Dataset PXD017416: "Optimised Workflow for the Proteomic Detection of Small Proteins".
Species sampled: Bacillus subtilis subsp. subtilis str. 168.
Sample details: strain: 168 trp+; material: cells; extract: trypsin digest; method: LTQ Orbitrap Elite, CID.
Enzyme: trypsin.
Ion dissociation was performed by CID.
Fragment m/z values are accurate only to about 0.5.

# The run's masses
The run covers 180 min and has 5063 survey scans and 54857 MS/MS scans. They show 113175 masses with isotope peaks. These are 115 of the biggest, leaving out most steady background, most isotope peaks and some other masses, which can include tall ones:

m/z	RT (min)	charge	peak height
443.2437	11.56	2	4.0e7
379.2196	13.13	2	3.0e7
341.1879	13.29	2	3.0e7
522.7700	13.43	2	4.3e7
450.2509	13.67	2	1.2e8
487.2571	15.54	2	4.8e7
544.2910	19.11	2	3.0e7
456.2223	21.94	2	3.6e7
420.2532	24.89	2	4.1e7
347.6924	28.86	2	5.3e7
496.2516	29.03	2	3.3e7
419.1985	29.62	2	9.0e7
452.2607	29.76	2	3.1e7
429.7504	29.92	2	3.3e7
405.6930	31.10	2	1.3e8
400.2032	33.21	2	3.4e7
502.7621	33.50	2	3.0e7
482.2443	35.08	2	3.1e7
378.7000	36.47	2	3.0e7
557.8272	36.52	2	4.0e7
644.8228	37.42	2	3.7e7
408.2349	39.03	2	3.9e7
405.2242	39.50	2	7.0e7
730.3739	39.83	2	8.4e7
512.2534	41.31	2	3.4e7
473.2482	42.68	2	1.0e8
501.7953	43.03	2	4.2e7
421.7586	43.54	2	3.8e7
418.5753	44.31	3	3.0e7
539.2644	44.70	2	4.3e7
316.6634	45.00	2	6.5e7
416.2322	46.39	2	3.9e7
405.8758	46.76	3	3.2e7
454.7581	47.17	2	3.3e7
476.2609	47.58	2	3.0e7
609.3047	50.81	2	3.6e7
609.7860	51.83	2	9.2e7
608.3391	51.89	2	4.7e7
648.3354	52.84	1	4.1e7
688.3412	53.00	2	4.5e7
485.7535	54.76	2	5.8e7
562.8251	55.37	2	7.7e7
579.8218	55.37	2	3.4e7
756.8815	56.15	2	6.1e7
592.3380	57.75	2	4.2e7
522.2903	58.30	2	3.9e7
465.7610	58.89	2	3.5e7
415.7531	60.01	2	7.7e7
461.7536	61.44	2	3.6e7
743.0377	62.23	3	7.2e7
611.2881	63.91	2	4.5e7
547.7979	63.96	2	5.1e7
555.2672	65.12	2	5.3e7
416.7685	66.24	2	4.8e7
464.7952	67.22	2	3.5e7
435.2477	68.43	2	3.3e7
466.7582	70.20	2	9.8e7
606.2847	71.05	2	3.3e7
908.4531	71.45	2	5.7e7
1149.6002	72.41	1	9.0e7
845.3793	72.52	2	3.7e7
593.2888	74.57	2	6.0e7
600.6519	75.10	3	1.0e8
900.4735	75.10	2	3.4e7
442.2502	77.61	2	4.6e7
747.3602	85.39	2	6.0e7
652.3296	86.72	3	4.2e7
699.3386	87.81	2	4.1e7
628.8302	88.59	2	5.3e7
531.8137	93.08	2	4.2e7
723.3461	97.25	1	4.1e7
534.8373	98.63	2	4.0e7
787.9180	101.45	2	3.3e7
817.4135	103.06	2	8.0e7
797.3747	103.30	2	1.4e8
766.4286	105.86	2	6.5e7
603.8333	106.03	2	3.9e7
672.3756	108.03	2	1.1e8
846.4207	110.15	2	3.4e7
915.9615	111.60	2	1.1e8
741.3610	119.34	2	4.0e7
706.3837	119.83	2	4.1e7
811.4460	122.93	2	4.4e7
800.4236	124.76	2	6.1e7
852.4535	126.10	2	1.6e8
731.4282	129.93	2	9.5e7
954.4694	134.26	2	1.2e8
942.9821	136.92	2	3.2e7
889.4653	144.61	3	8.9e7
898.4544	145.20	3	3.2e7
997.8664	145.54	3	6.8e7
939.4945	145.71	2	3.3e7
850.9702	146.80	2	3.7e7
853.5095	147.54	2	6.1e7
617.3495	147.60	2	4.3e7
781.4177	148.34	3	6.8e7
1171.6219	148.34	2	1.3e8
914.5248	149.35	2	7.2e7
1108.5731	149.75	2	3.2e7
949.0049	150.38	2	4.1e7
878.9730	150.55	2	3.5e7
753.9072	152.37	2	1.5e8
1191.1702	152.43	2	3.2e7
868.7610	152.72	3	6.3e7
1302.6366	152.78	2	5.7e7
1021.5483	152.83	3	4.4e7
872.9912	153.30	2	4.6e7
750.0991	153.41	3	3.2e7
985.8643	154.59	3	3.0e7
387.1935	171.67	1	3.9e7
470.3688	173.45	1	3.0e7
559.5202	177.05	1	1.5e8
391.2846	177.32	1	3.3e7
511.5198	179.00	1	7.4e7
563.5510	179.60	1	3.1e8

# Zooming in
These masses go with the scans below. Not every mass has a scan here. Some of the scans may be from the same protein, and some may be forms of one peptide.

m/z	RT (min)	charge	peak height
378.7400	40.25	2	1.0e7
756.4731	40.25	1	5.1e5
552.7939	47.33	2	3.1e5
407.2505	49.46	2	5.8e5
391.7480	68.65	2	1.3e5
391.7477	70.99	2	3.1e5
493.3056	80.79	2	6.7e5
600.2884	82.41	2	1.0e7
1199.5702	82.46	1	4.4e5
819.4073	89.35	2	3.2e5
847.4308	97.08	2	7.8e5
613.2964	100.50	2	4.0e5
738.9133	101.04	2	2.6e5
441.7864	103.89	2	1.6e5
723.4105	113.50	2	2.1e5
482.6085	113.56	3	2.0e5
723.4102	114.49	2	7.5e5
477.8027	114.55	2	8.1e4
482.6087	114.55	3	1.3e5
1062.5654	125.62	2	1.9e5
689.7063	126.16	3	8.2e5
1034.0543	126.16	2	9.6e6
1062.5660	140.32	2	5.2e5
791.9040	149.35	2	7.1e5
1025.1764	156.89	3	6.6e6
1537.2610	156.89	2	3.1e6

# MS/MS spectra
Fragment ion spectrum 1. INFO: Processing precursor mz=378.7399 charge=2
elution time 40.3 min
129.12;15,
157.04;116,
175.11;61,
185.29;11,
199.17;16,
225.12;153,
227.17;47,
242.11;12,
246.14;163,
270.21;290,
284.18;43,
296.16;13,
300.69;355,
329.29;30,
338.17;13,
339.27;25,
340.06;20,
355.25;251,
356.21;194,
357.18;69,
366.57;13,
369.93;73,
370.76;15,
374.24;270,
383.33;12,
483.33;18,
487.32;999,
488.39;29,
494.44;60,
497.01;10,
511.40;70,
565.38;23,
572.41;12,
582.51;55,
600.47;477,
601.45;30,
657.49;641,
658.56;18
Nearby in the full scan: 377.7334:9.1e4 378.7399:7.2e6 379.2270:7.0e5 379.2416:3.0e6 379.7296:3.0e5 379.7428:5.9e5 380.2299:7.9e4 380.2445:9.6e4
First choice: VGLLQAR
Conf.: 0.99
Ions assigned:
  487.32 y4
  657.49 y6
  600.47 y5
  300.69 y5²⁺
  270.21 b3
  374.24 y3
  355.25 a4
  246.14 y2
  157.04 b2
  369.93 prec-H2O²⁺
  511.40 b5
  175.11 y1
  494.44 b5-NH3
  601.45 y5 13C
  329.29 y6²⁺
  488.39 y4 13C
  565.38 b6-NH3
  658.56 y6 13C
  383.33 b4

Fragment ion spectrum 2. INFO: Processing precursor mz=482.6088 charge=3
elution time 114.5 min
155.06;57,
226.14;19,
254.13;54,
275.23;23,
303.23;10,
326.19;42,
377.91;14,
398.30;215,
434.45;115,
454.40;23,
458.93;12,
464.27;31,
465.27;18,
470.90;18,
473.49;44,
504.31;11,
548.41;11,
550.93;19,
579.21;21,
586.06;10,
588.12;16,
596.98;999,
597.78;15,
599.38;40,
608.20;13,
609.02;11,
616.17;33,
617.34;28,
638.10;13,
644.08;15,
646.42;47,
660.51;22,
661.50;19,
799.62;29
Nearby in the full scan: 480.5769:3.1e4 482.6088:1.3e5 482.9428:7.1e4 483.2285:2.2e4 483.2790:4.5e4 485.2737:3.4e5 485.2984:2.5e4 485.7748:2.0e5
First choice: [Delta:H(2)C(2)]-AGVPIDIHLTLDR
Conf.: 0.85
Ions assigned:
  596.98 y10²⁺
  398.30 y10³⁺
  434.45 y7²⁺
  155.06 b2
  254.13 b3
  646.42 y11²⁺
  599.38 y5-H2O
  464.27 b5
  579.21 b6

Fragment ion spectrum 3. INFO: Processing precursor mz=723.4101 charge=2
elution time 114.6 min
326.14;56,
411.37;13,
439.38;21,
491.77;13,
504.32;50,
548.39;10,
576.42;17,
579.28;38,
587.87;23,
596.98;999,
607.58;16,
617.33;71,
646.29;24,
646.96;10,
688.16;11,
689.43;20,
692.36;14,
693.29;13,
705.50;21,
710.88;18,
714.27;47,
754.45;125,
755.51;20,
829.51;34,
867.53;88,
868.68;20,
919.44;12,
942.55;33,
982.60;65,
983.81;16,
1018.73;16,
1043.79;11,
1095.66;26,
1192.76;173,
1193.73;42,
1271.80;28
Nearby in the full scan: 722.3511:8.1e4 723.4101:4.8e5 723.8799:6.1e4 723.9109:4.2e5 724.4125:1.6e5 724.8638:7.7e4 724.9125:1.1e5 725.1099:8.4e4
Same neutral mass as scan 2, in a different charge state and at about the same time. Recurring here: that scan's b6, y10²⁺ and y11²⁺.
First choice: [Delta:H(2)C(2)]-AGVPIDIHLTLDR
Conf.: 0.75
Ions assigned:
  596.98 y10²⁺
  1192.76 y10
  754.45 y6
  867.53 y7
  617.33 y5
  982.60 y8
  504.32 y4
  1193.73 y10 13C
  579.28 b6
  829.51 b8
  942.55 b9
  1271.80 b12
  1095.66 y9
  646.29 y11²⁺
  587.87 y10-H2O²⁺
  868.68 y7 13C
  755.51 y6 13C

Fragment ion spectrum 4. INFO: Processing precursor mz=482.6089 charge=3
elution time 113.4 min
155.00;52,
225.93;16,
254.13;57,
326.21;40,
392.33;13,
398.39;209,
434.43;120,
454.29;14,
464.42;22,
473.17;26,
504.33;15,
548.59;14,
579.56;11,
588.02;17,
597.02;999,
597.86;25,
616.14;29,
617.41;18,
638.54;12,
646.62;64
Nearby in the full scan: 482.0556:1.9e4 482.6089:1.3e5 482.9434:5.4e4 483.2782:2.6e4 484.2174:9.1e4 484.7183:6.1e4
Same precursor as scan 2. The peaks in common include scan 2's b2, b3, b5, y7²⁺, y10²⁺, y10³⁺ and y11²⁺.
First choice: [Delta:H(2)C(2)]-AGVPIDIHLTLDR
Conf.: 0.85
Ions assigned:
  597.02 y10²⁺
  398.39 y10³⁺
  434.43 y7²⁺
  646.62 y11²⁺
  254.13 b3
  155.00 b2
  464.42 b5

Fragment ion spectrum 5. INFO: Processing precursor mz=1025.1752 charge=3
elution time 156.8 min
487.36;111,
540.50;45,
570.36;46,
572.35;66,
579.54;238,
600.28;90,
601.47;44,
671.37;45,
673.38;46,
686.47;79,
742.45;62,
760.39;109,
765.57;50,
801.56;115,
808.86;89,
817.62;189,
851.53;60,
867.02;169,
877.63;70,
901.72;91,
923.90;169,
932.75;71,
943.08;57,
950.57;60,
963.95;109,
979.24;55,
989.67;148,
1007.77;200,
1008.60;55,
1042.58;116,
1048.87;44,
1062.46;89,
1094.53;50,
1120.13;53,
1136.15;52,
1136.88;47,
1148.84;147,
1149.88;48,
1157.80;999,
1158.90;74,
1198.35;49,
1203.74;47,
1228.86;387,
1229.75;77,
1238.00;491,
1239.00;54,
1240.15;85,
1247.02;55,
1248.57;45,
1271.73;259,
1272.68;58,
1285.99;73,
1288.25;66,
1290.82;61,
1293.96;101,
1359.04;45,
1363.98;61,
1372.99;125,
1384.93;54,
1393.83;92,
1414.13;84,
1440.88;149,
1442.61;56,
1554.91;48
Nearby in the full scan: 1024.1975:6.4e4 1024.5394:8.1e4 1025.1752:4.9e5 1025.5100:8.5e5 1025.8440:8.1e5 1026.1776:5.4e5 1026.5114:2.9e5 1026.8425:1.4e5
First choice: DIEELC[Carbamidomethyl]PNAWLVNFTNPAGMVTEALLR
Conf.: 0.99
Ions assigned:
  1157.80 y11
  1238.00 y22²⁺
  1271.73 y12
  579.54 y11²⁺
  1007.77 b17²⁺ or y18-H2O²⁺
  817.62 y15²⁺
  867.02 y16²⁺
  923.90 y17²⁺
  1440.88 b12
  989.67 y9
  1148.84 y21-H2O²⁺
  1372.99 y13
  1042.58 b9
  801.56 y7
  487.36 b4
  760.39 b6
  1393.83 b25²⁺
  600.28 b5
  1158.90 y11 13C
  932.75 y8
  742.45 b6-H2O
  851.53 b14²⁺
  1272.68 y12 13C
  1384.93 b25-H2O²⁺
  1554.91 b13
  1359.04 y24²⁺

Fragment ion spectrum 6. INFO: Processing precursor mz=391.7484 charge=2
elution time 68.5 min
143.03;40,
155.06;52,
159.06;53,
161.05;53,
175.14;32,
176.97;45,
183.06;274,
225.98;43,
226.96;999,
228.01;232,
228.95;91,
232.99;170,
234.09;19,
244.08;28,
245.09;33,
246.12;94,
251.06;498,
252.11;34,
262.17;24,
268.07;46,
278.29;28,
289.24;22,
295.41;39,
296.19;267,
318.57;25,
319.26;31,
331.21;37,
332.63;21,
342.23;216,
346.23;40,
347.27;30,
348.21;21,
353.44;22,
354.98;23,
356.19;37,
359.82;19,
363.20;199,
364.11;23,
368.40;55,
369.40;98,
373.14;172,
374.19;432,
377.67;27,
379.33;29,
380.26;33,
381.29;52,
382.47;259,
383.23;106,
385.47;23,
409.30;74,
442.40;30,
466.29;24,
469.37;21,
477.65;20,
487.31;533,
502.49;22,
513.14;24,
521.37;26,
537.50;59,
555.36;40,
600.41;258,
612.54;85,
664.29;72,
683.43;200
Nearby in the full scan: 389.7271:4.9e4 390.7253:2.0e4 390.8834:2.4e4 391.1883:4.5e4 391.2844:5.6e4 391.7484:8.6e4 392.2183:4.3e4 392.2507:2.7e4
First choice: unassigned

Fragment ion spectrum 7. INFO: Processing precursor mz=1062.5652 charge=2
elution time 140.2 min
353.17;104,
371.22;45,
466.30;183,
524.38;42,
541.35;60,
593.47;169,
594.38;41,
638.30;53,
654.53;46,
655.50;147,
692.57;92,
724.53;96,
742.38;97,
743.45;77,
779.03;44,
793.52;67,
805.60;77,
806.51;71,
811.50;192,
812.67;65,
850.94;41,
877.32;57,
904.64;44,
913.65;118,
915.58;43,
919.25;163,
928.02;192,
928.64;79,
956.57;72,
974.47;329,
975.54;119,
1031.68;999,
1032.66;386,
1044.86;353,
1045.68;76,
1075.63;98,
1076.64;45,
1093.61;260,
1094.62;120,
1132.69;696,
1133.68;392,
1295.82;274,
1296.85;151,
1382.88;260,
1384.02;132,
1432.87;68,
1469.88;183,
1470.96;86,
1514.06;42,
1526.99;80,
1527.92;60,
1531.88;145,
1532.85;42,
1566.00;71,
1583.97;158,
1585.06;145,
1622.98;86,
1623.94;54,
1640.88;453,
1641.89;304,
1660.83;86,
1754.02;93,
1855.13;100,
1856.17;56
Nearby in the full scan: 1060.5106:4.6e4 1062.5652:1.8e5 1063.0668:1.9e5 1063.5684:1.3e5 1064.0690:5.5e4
First choice: [Carbamidomethyl]-IVTIGGGSSYTPELVEGFIK
Conf.: 0.55
Ions assigned:
  1031.68 y9
  1132.69 y10
  1640.88 y16
  1133.68 y10 13C
  1032.66 y9 13C
  1641.89 y16 13C
  1295.82 y11
  1093.61 b11
  1382.88 y12
  928.02 y18²⁺
  811.50 b9-H2O
  466.30 b4-H2O
  1469.88 y13
  593.47 y5
  919.25 y18-H2O²⁺
  1583.97 y15
  1296.85 y11 13C
  655.50 b7
  1585.06 y15 13C
  1531.88 b15
  1384.02 y12 13C
  1094.62 b11 13C
  1855.13 y18
  1075.63 b11-H2O
  742.38 b8
  724.53 b8-H2O
  1754.02 y17
  692.57 y6
  1470.96 y13 13C
  1622.98 y16-H2O
  1660.83 b16
  1526.99 y14
  805.60 y7
  1566.00 y15-H2O
  1432.87 b14
  812.67 b9-H2O 13C
  1527.92 y14 13C
  541.35 b5
  1856.17 y18 13C
  371.22 b3
  524.38 b5-NH3
  1532.85 b15 13C
  594.38 y5 13C

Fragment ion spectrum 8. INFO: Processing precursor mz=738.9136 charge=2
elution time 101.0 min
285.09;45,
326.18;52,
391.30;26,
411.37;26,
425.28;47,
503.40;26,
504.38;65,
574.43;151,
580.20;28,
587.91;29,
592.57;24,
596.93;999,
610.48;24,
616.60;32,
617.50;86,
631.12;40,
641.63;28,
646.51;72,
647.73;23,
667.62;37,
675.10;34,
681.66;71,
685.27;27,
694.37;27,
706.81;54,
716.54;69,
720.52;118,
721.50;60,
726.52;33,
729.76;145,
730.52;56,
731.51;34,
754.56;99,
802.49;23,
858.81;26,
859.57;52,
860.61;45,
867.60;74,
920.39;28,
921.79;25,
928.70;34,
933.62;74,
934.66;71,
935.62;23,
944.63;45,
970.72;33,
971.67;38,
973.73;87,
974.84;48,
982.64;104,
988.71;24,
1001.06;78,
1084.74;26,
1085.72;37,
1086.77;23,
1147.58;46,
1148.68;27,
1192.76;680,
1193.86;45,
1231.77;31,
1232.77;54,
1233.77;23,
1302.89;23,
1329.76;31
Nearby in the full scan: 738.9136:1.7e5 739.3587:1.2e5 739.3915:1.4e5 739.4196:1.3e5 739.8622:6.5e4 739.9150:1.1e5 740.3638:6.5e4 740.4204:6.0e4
Against scan 2, this peptide measures about 31.01 Da heavier. Recurring here: scan 2's y10²⁺ and y11²⁺. Shifted by that mass: scan 2's b6 to 610.48.
First choice: [Carbamidomethyl]-AGVPIDIHLTLDR
Conf.: 0.80
Ions assigned:
  596.93 y10²⁺
  1192.76 y10
  729.76 prec-H2O²⁺
  982.64 y8
  754.56 y6
  973.73 b9
  617.50 y5
  867.60 y7
  646.51 y11²⁺
  504.38 y4
  974.84 b9 13C
  1193.86 y10 13C
  610.48 b6
  1302.89 b12

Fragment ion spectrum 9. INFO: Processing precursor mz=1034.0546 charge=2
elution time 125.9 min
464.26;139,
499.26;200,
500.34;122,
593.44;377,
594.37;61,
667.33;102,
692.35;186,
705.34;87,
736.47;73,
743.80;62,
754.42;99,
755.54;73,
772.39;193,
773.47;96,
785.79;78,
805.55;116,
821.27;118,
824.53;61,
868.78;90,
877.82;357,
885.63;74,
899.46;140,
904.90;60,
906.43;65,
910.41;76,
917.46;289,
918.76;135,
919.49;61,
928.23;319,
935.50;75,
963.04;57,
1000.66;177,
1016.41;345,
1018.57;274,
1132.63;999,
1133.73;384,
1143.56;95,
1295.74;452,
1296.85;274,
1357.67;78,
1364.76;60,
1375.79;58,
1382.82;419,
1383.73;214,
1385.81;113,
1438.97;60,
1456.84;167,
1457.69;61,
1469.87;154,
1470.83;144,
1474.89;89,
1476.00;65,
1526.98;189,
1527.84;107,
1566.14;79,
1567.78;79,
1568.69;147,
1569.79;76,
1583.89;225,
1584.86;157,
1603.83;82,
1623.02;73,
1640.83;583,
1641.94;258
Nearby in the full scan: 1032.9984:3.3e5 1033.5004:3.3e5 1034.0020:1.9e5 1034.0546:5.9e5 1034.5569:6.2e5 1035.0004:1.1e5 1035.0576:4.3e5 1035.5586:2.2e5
First choice: IVTIGGGSSYTPELVEGFIK
Conf.: 0.99
Ions assigned:
  1132.63 y10
  1640.83 y16
  1295.74 y11
  1382.82 y12
  593.44 y5
  877.82 y17²⁺
  928.23 y18²⁺
  917.46 b10-H2O or y8-NH3
  1018.57 b11-H2O
  1296.85 y11 13C
  1641.94 y16 13C
  1583.89 y15
  1383.73 y12 13C
  772.39 b9
  1526.98 y14
  692.35 y6
  1456.84 b15-H2O
  1584.86 y15 13C
  1469.87 y13
  1470.83 y13 13C
  464.26 y4
  821.27 y16²⁺
  805.55 y7
  1527.84 y14 13C
  667.33 b8-H2O
  754.42 b9-H2O
  773.47 b9 13C
  868.78 y17-H2O²⁺
  1474.89 b15
  1603.83 b16
  1357.67 b14-H2O
  935.50 b10
  1623.02 y16-H2O
  1476.00 b15 13C
  594.37 y5 13C
  1457.69 b15-H2O 13C
  1364.76 y12-H2O
  1375.79 b14

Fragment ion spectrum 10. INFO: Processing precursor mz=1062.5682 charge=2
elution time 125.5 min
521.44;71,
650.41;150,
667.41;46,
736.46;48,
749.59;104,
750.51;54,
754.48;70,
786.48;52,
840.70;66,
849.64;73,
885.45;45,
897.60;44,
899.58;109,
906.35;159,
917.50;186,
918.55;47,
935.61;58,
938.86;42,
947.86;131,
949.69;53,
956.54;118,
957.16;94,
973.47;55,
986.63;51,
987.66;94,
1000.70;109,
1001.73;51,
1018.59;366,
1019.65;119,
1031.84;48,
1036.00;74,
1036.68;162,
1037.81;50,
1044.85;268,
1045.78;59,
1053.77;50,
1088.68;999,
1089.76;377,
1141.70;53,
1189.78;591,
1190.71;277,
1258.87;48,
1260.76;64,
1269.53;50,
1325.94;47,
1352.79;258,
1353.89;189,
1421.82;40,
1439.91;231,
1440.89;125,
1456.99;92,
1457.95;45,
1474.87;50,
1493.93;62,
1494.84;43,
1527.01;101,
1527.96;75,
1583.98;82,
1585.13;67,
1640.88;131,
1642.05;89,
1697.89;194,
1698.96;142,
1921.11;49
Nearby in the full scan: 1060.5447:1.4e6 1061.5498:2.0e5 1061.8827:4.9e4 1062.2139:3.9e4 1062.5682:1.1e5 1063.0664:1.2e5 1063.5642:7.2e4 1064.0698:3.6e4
First choice: none found

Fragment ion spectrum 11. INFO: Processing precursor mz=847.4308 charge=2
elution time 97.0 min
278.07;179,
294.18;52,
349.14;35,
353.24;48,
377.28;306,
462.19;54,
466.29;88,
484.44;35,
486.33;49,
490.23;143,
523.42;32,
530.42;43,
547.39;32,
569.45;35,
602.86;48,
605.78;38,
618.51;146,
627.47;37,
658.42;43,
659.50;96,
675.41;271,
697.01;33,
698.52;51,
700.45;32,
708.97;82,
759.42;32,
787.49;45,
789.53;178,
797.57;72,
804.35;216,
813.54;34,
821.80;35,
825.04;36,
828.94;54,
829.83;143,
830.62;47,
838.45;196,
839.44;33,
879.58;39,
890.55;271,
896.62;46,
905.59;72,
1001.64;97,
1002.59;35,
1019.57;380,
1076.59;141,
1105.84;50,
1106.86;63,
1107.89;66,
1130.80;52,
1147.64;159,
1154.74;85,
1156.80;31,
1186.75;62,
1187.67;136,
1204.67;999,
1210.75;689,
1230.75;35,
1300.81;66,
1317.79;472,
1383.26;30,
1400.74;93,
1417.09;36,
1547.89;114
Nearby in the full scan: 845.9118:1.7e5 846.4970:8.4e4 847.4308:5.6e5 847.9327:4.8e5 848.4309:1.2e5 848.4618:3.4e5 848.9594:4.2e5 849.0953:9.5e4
First choice: [Carbamidomethyl]-YGVIGQETNGPGGLFK
Conf.: 0.65
Ions assigned:
  1204.67 y12
  1317.79 y13
  1019.57 y10
  377.28 b3
  675.41 y7 or b6
  890.55 y9
  804.35 b7
  838.45 prec-H2O²⁺
  278.07 b2
  789.53 y8
  1147.64 y11
  618.51 y6
  490.23 b4
  1076.59 b10
  1187.67 y12-NH3
  1547.89 b15
  1001.64 b9-H2O or y10-H2O
  659.50 y13²⁺
  1400.74 b14
  708.97 y14²⁺
  905.59 b8
  1300.81 y13-NH3
  1186.75 y12-H2O
  294.18 y2
  602.86 y12²⁺
  787.49 b7-NH3
  1230.75 b12
  547.39 b5

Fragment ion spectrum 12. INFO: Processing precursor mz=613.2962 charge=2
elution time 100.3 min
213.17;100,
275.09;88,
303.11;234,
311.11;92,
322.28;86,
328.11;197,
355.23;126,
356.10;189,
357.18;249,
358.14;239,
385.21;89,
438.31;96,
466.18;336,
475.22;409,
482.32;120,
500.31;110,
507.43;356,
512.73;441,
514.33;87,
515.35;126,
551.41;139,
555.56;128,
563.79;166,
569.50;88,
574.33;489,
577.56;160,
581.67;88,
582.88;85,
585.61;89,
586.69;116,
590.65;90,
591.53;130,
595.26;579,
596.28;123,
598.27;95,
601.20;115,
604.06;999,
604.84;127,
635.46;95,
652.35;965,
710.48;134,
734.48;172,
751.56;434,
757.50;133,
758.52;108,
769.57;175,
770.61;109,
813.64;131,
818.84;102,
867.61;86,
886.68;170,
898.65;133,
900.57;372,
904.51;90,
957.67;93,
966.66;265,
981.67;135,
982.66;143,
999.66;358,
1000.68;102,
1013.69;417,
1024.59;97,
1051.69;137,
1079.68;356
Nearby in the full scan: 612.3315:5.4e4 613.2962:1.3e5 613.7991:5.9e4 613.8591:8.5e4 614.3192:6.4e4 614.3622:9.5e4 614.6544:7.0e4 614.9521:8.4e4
First choice: [Delta:H(2)C(2)]-DADFVTTQFR
Conf.: 0.85
Ions assigned:
  604.06 prec-H2O²⁺
  652.35 y5
  574.33 b5
  751.56 y6
  1013.69 y8
  475.22 b4
  507.43 y8²⁺
  328.11 b3
  734.48 y6-NH3
  551.41 y4
  898.65 y7
  213.17 b2
  904.51 b8
  322.28 y2

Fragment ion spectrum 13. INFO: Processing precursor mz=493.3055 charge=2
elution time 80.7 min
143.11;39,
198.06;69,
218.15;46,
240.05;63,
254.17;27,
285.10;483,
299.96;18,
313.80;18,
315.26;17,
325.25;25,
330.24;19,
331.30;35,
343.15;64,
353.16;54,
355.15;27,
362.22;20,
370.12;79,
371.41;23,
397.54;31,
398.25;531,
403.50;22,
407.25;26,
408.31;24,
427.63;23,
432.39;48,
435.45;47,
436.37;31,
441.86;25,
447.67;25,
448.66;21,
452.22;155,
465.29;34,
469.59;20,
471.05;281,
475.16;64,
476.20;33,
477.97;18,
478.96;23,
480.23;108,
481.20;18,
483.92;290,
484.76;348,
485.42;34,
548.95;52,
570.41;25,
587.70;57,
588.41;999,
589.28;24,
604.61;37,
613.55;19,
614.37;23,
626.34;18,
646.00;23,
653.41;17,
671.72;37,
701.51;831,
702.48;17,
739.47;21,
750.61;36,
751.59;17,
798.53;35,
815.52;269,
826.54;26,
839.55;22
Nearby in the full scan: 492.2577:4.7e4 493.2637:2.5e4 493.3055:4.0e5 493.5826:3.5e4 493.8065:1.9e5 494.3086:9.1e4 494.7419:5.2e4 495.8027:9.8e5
First choice: [Carbamidomethyl]-LNIVGTLAK
Conf.: 0.85
Ions assigned:
  588.41 y6
  701.51 y7
  398.25 b3
  285.10 b2
  484.76 prec-H2O²⁺
  815.52 y8
  480.23 b4-NH3
  432.39 y4
  218.15 y2
  143.11 a1
  798.53 y8-NH3
  331.30 y3
  570.41 y6-H2O
  589.28 y6 13C
  839.55 b8
  481.20 b4-NH3 13C
  702.48 y7 13C

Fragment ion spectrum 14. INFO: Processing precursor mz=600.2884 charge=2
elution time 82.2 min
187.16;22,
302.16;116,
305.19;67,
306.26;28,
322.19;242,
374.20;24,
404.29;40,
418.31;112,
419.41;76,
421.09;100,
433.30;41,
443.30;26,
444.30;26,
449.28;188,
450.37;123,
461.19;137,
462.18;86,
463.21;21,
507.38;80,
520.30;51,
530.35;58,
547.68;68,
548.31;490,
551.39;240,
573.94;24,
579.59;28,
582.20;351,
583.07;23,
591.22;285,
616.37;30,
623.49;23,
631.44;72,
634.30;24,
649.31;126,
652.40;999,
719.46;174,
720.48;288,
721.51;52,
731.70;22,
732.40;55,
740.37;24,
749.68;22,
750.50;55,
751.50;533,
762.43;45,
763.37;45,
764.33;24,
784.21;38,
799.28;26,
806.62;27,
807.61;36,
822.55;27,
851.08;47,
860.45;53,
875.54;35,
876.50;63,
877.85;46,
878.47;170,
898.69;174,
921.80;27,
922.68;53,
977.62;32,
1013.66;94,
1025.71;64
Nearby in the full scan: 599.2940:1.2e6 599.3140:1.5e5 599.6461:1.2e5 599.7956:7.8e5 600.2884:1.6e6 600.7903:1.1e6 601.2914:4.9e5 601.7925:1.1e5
Relative to scan 12, the neutral mass is about 26.02 Da lighter. Shared peaks include that scan's y2, y4, y5, y6, y7, y8 and y8²⁺. Moved by the same mass: that scan's b2 to 187.16, b3 to 302.16, b4 to 449.28, b5 to 548.31, b8 to 878.47.
First choice: DADFVTTQFR
Conf.: 0.99
Ions assigned:
  652.40 y5
  751.50 y6
  548.31 b5
  591.22 prec-H2O²⁺
  322.19 y2
  551.39 y4
  449.28 b4
  898.69 y7
  878.47 b8
  649.31 b6
  450.37 y3
  302.16 b3
  1013.66 y8
  507.38 y8²⁺
  631.44 b6-H2O
  305.19 y2-NH3
  530.35 b5-H2O
  732.40 b7-H2O
  750.50 b7
  860.45 b8-H2O
  520.30 a5
  433.30 y3-NH3
  187.16 b2

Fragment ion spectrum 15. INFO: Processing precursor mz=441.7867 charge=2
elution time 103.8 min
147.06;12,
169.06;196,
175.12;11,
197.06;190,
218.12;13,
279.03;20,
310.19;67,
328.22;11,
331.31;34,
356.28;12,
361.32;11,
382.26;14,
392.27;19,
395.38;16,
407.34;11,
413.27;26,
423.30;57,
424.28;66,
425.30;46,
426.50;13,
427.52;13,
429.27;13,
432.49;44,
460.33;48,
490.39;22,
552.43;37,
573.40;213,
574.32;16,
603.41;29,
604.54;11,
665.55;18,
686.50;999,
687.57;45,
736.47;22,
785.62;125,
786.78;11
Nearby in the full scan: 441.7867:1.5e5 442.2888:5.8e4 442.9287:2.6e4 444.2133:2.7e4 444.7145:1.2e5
First choice: PVILEIAK
Conf.: 0.99
Ions assigned:
  686.50 y6
  573.40 y5
  169.06 a2
  197.06 b2
  785.62 y7
  310.19 b3
  423.30 b4
  460.33 y4
  687.57 y6 13C
  552.43 b5
  331.31 y3
  736.47 b7
  574.32 y5 13C
  786.78 y7 13C

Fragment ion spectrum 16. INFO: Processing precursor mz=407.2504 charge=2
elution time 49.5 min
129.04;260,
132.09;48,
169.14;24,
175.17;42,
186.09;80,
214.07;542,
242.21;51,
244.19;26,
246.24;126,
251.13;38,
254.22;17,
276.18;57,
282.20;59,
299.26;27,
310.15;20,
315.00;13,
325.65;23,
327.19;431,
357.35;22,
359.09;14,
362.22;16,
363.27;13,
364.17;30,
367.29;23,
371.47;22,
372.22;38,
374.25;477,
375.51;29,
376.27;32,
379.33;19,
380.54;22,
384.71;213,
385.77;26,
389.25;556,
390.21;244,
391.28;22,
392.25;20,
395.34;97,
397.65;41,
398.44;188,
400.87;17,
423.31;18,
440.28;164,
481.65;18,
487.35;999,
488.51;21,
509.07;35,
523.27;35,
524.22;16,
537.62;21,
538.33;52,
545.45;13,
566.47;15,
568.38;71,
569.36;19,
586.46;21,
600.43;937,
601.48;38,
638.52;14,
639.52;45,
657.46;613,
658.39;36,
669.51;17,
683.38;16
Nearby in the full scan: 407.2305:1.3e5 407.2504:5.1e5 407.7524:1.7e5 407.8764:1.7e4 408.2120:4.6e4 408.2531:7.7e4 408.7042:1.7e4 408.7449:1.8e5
Relative to scan 1, the neutral mass is about 57.02 Da heavier. Shared peaks include that scan's y1, y2, y3, y4, y5 and y6. Moved by the same mass: that scan's b2 to 214.07, b3 to 327.19, b4 to 440.28, b5 to 568.38.
First choice: [Carbamidomethyl]-VGLLQAR
Conf.: 0.85
Ions assigned:
  487.35 y4
  600.43 y5
  657.46 y6
  214.07 b2
  374.25 y3
  327.19 b3
  129.04 a1
  398.44 prec-H2O²⁺
  440.28 b4
  246.24 y2
  186.09 a2
  568.38 b5
  175.17 y1
  601.48 y5 13C
  658.39 y6 13C
  299.26 a3
  244.19 y4²⁺
  488.51 y4 13C
  569.36 b5 13C

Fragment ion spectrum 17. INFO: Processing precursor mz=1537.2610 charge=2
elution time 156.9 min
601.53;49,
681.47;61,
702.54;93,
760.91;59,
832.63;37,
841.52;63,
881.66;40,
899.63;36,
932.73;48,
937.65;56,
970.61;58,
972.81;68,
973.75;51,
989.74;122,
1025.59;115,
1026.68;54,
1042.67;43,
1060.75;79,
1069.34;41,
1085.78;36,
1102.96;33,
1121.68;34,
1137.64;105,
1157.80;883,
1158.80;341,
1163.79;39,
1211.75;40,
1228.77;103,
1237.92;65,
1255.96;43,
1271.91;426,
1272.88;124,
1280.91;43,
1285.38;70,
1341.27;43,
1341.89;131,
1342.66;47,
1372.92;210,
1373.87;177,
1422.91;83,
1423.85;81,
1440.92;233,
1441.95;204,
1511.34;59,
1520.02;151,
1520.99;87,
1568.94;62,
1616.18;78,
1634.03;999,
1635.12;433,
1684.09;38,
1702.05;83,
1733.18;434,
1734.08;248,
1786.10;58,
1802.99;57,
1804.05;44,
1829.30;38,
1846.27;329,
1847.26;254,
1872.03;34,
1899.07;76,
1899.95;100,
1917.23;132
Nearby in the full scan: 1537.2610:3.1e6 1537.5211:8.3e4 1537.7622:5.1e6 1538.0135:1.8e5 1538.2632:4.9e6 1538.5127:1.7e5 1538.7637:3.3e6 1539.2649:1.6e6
The same neutral mass as scan 5, at another charge and at about the same time. Shared peaks include that scan's b9, b12, y8, y9, y11, y12, y13 and y22²⁺.
First choice: DIEELC[Carbamidomethyl]PNAWLVNFTNPAGMVTEALLR
Conf.: 0.99
Ions assigned:
  1634.03 y15
  1157.80 y11
  1733.18 y16
  1635.12 y15 13C
  1271.91 y12
  1158.80 y11 13C
  1846.27 y17
  1847.26 y17 13C
  1734.08 y16 13C
  1440.92 b12
  1372.92 y13
  1441.95 b12 13C
  1373.87 y13 13C
  1520.02 y14
  1917.23 b16
  1341.89 b11
  1272.88 y12 13C
  989.74 y9
  1025.59 b9-NH3
  1228.77 b10
  702.54 y6
  1520.99 y14 13C
  1422.91 b12-H2O
  1702.05 b14
  1060.75 y10
  1616.18 y15-H2O
  1899.07 b16-H2O
  1285.38 y23-H2O²⁺
  972.81 y9-NH3
  1237.92 y22²⁺
  1786.10 b15-NH3
  1802.99 b15
  1026.68 b9-NH3 13C
  973.75 y9-NH3 13C
  601.53 y5
  932.73 y8
  1804.05 b15 13C
  1042.67 b9
  1211.75 b10-NH3
  1684.09 b14-H2O
  1829.30 y17-NH3

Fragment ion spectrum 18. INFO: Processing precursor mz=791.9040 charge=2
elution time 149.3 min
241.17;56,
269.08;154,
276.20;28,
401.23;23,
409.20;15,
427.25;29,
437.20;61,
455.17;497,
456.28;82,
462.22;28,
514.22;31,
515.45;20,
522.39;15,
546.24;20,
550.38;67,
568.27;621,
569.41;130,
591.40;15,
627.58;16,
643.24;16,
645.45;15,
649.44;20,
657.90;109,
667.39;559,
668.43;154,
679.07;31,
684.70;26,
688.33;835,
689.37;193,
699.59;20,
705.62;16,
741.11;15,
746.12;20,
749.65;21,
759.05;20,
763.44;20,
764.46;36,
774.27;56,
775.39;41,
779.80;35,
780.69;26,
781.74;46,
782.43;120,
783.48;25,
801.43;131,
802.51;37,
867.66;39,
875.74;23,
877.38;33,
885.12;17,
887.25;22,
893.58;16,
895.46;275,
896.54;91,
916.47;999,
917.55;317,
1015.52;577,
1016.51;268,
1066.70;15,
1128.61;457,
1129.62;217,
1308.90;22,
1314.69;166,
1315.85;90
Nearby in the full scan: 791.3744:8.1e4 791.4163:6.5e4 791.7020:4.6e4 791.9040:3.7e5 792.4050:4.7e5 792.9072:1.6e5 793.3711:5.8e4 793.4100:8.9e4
First choice: [Delta:H(2)C(2)]-ELWLVDIPEGEEK
Conf.: 0.90
Ions assigned:
  916.47 y8
  688.33 y6
  568.27 b4
  1015.52 y9
  667.39 b5
  455.17 b3
  1128.61 y10
  917.55 y8 13C
  895.46 b7
  1016.51 y9 13C
  1129.62 y10 13C
  689.37 y6 13C
  1314.69 y11
  269.08 b2
  668.43 b5 13C
  801.43 y7
  569.41 b4 13C
  782.43 b6
  657.90 y11²⁺
  896.54 b7 13C
  1315.85 y11 13C
  456.28 b3 13C
  550.38 b4-H2O
  437.20 b3-H2O
  241.17 a2
  802.51 y7 13C
  764.46 b6-H2O
  877.38 b7-H2O
  427.25 a3
  462.22 y4
  276.20 y2
  401.23 y7²⁺

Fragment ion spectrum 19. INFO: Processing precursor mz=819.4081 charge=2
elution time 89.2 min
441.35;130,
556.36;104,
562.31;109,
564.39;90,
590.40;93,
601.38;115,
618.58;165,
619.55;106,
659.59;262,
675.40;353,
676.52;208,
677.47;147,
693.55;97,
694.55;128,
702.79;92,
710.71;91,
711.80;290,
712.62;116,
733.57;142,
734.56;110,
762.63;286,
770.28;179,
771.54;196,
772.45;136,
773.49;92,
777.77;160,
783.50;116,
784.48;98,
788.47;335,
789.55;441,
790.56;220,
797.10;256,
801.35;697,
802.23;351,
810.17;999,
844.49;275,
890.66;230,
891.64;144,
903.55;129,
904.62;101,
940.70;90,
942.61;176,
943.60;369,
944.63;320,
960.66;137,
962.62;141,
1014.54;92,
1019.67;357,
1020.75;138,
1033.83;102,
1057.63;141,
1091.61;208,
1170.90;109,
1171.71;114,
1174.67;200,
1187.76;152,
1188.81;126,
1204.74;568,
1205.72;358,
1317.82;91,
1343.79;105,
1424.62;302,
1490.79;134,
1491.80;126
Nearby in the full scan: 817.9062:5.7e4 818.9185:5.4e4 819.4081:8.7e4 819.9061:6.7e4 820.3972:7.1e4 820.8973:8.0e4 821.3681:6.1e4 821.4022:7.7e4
First choice: YGVIGQ[Deamidated]ETNGPGGLFK
Conf.: 0.40
Runners-up: YGVIGQETNGPGGLFK isolated at M+1 0.30
The 1 Da shift has two readings: isotope or deamidation.
Ions assigned for the first candidate:
  810.17 prec-H2O²⁺
  789.55 y8
  1205.72 y12
  1019.67 y10
  675.40 y7
  890.66 y9
  790.56 y8 13C
  1174.67 b12
  618.58 y6
  891.64 y9 13C
  1020.75 y10 13C
  601.38 b6-H2O

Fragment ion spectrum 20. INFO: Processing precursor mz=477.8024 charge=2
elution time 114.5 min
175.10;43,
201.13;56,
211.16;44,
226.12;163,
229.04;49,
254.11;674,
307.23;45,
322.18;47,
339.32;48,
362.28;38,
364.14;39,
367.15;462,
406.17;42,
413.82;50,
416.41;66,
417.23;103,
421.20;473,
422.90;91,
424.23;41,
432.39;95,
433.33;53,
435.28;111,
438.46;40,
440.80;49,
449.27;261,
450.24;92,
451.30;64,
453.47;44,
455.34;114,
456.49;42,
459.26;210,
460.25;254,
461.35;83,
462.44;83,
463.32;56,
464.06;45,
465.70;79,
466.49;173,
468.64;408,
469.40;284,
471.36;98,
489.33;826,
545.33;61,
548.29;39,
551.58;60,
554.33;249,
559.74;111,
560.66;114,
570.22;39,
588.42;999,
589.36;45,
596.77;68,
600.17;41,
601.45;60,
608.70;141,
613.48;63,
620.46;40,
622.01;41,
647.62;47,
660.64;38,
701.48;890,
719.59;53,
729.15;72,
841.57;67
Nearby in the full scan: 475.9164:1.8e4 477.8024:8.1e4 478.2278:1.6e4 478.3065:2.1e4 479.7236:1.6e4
First choice: not identified

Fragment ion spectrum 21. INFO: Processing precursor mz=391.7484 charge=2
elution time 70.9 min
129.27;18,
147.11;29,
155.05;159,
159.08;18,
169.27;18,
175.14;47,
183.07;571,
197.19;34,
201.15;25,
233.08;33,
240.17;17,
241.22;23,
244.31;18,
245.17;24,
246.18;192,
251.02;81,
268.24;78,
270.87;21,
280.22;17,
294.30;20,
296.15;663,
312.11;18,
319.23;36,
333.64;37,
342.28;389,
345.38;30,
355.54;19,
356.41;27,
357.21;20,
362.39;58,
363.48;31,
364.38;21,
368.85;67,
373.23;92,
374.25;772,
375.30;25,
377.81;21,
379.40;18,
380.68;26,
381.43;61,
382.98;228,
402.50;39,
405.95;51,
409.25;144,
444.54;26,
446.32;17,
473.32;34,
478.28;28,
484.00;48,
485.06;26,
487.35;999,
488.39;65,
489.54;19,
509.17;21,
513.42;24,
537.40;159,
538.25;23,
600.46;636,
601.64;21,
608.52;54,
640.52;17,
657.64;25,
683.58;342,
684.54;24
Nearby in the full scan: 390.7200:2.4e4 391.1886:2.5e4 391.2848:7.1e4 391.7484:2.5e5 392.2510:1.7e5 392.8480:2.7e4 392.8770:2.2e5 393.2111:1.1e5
Relative to scan 1, the neutral mass is about 26.02 Da heavier. Recurring here: that scan's y1, y2, y3, y4 and y5. Shifted by that mass: scan 1's b2 to 183.07, b3 to 296.15, b4 to 409.25, b5 to 537.40.
First choice: [Delta:H(2)C(2)]-VGLLQAR
Conf.: 0.85
Ions assigned:
  487.35 y4
  374.25 y3
  296.15 b3
  600.46 y5
  183.07 b2
  382.98 prec-H2O²⁺
  246.18 y2
  155.05 a2
  537.40 b5
  409.25 b4
  268.24 a3
  488.39 y4 13C
  608.52 b6
  175.14 y1
  375.30 y3 13C
  538.25 b5 13C
  601.64 y5 13C

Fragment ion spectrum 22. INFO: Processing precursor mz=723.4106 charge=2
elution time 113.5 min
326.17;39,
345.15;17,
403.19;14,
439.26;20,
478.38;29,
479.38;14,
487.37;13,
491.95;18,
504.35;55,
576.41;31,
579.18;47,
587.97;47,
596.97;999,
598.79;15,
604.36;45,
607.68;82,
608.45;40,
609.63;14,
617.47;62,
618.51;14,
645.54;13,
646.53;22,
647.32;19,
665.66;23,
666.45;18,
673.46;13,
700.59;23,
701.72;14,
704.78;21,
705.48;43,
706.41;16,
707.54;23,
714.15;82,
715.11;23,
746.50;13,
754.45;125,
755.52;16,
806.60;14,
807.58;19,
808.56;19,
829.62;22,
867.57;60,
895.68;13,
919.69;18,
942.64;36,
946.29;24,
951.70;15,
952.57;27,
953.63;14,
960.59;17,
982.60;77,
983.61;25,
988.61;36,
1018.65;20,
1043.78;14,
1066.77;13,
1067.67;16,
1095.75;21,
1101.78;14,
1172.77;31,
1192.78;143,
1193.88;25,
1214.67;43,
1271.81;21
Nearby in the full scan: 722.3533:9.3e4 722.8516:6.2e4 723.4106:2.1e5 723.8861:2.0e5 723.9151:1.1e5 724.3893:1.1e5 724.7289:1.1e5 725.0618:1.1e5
First choice: [Delta:H(2)C(2)]-AGVPIDIHLTLDR
Conf.: 0.85
Ions assigned:
  596.97 y10²⁺
  1192.78 y10
  754.45 y6
  714.15 prec-H2O²⁺
  982.60 y8
  617.47 y5
  867.57 y7
  504.35 y4
  942.64 b9
  1193.88 y10 13C
  983.61 y8 13C
  829.62 b8
  646.53 y11²⁺
  1095.75 y9
  1271.81 b12
  755.52 y6 13C
  618.51 y5 13C

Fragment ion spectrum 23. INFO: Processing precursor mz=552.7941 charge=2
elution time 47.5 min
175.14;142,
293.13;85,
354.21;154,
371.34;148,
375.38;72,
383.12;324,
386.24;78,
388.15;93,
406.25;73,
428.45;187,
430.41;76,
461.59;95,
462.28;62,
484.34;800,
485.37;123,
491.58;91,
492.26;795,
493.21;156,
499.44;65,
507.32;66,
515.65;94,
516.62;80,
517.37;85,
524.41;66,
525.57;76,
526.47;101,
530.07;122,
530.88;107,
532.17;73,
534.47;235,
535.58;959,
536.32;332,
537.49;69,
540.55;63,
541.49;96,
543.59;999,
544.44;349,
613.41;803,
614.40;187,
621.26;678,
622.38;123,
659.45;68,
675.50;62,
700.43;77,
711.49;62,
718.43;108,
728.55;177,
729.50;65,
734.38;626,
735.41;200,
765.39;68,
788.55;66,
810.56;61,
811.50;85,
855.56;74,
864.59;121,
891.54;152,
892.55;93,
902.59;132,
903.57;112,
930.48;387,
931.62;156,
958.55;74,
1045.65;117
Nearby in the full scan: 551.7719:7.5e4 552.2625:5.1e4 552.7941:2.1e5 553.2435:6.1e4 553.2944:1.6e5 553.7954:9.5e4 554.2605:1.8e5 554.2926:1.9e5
First choice: [Carbamidomethyl]-RYDELPVR
Conf.: 0.85
Ions assigned:
  543.59 prec-H2O²⁺
  613.41 y5
  484.34 y4
  492.26 b3
  621.26 b4
  734.38 b5
  930.48 b7
  735.41 b5 13C
  614.40 y5 13C
  728.55 y6
  493.21 b3 13C
  931.62 b7 13C
  354.21 y3-NH3
  891.54 y7
  371.34 y3
  175.14 y1
  485.37 y4 13C
  622.38 b4 13C
  892.55 y7 13C
  729.50 y6 13C
  711.49 y6-NH3

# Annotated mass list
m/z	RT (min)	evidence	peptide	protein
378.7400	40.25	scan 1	VGLLQAR	licH
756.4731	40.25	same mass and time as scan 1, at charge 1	VGLLQAR	licH
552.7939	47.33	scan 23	[Carbamidomethyl]-RYDELPVR	licH
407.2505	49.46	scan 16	[Carbamidomethyl]-VGLLQAR	licH
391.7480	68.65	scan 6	unlabelled	-
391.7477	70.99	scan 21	[Delta:H(2)C(2)]-VGLLQAR	licH
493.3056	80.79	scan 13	[Carbamidomethyl]-LNIVGTLAK	licH
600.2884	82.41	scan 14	DADFVTTQFR	licH
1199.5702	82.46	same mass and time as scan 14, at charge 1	DADFVTTQFR	licH
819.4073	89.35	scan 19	YGVIGQ[Deamidated]ETNGPGGLFK (only a guess)	licH, if the peptide is right
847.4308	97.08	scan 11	[Carbamidomethyl]-YGVIGQETNGPGGLFK (uncertain)	licH, if the peptide is right
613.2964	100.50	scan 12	[Delta:H(2)C(2)]-DADFVTTQFR	licH
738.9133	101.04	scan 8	[Carbamidomethyl]-AGVPIDIHLTLDR (uncertain)	licH, if the peptide is right
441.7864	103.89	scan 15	PVILEIAK	licH
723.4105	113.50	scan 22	[Delta:H(2)C(2)]-AGVPIDIHLTLDR	licH
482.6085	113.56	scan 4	[Delta:H(2)C(2)]-AGVPIDIHLTLDR	licH
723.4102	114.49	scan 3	[Delta:H(2)C(2)]-AGVPIDIHLTLDR (uncertain)	licH, if the peptide is right
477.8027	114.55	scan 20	unlabelled	-
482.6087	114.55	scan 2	[Delta:H(2)C(2)]-AGVPIDIHLTLDR	licH
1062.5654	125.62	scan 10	unlabelled	-
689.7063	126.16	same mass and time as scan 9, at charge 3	IVTIGGGSSYTPELVEGFIK	licH
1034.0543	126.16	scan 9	IVTIGGGSSYTPELVEGFIK	licH
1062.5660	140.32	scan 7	[Carbamidomethyl]-IVTIGGGSSYTPELVEGFIK (uncertain)	licH, if the peptide is right
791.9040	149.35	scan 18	[Delta:H(2)C(2)]-ELWLVDIPEGEEK	licH
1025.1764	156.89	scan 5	DIEELC[Carbamidomethyl]PNAWLVNFTNPAGMVTEALLR	licH
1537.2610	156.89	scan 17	DIEELC[Carbamidomethyl]PNAWLVNFTNPAGMVTEALLR	licH

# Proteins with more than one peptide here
- Scans 1, 2, 4, 5, 9, 12, 13, 14, 15, 16, 17, 18, 21, 22 and 23: 9 peptides of Probable 6-phospho-beta-glucosidase (licH, P46320). These scans cover residues 7-56, 62-74, 80-96 and 127-161 of its 442 residues. Scans 3, 7, 8, 11 and 19 may belong here too.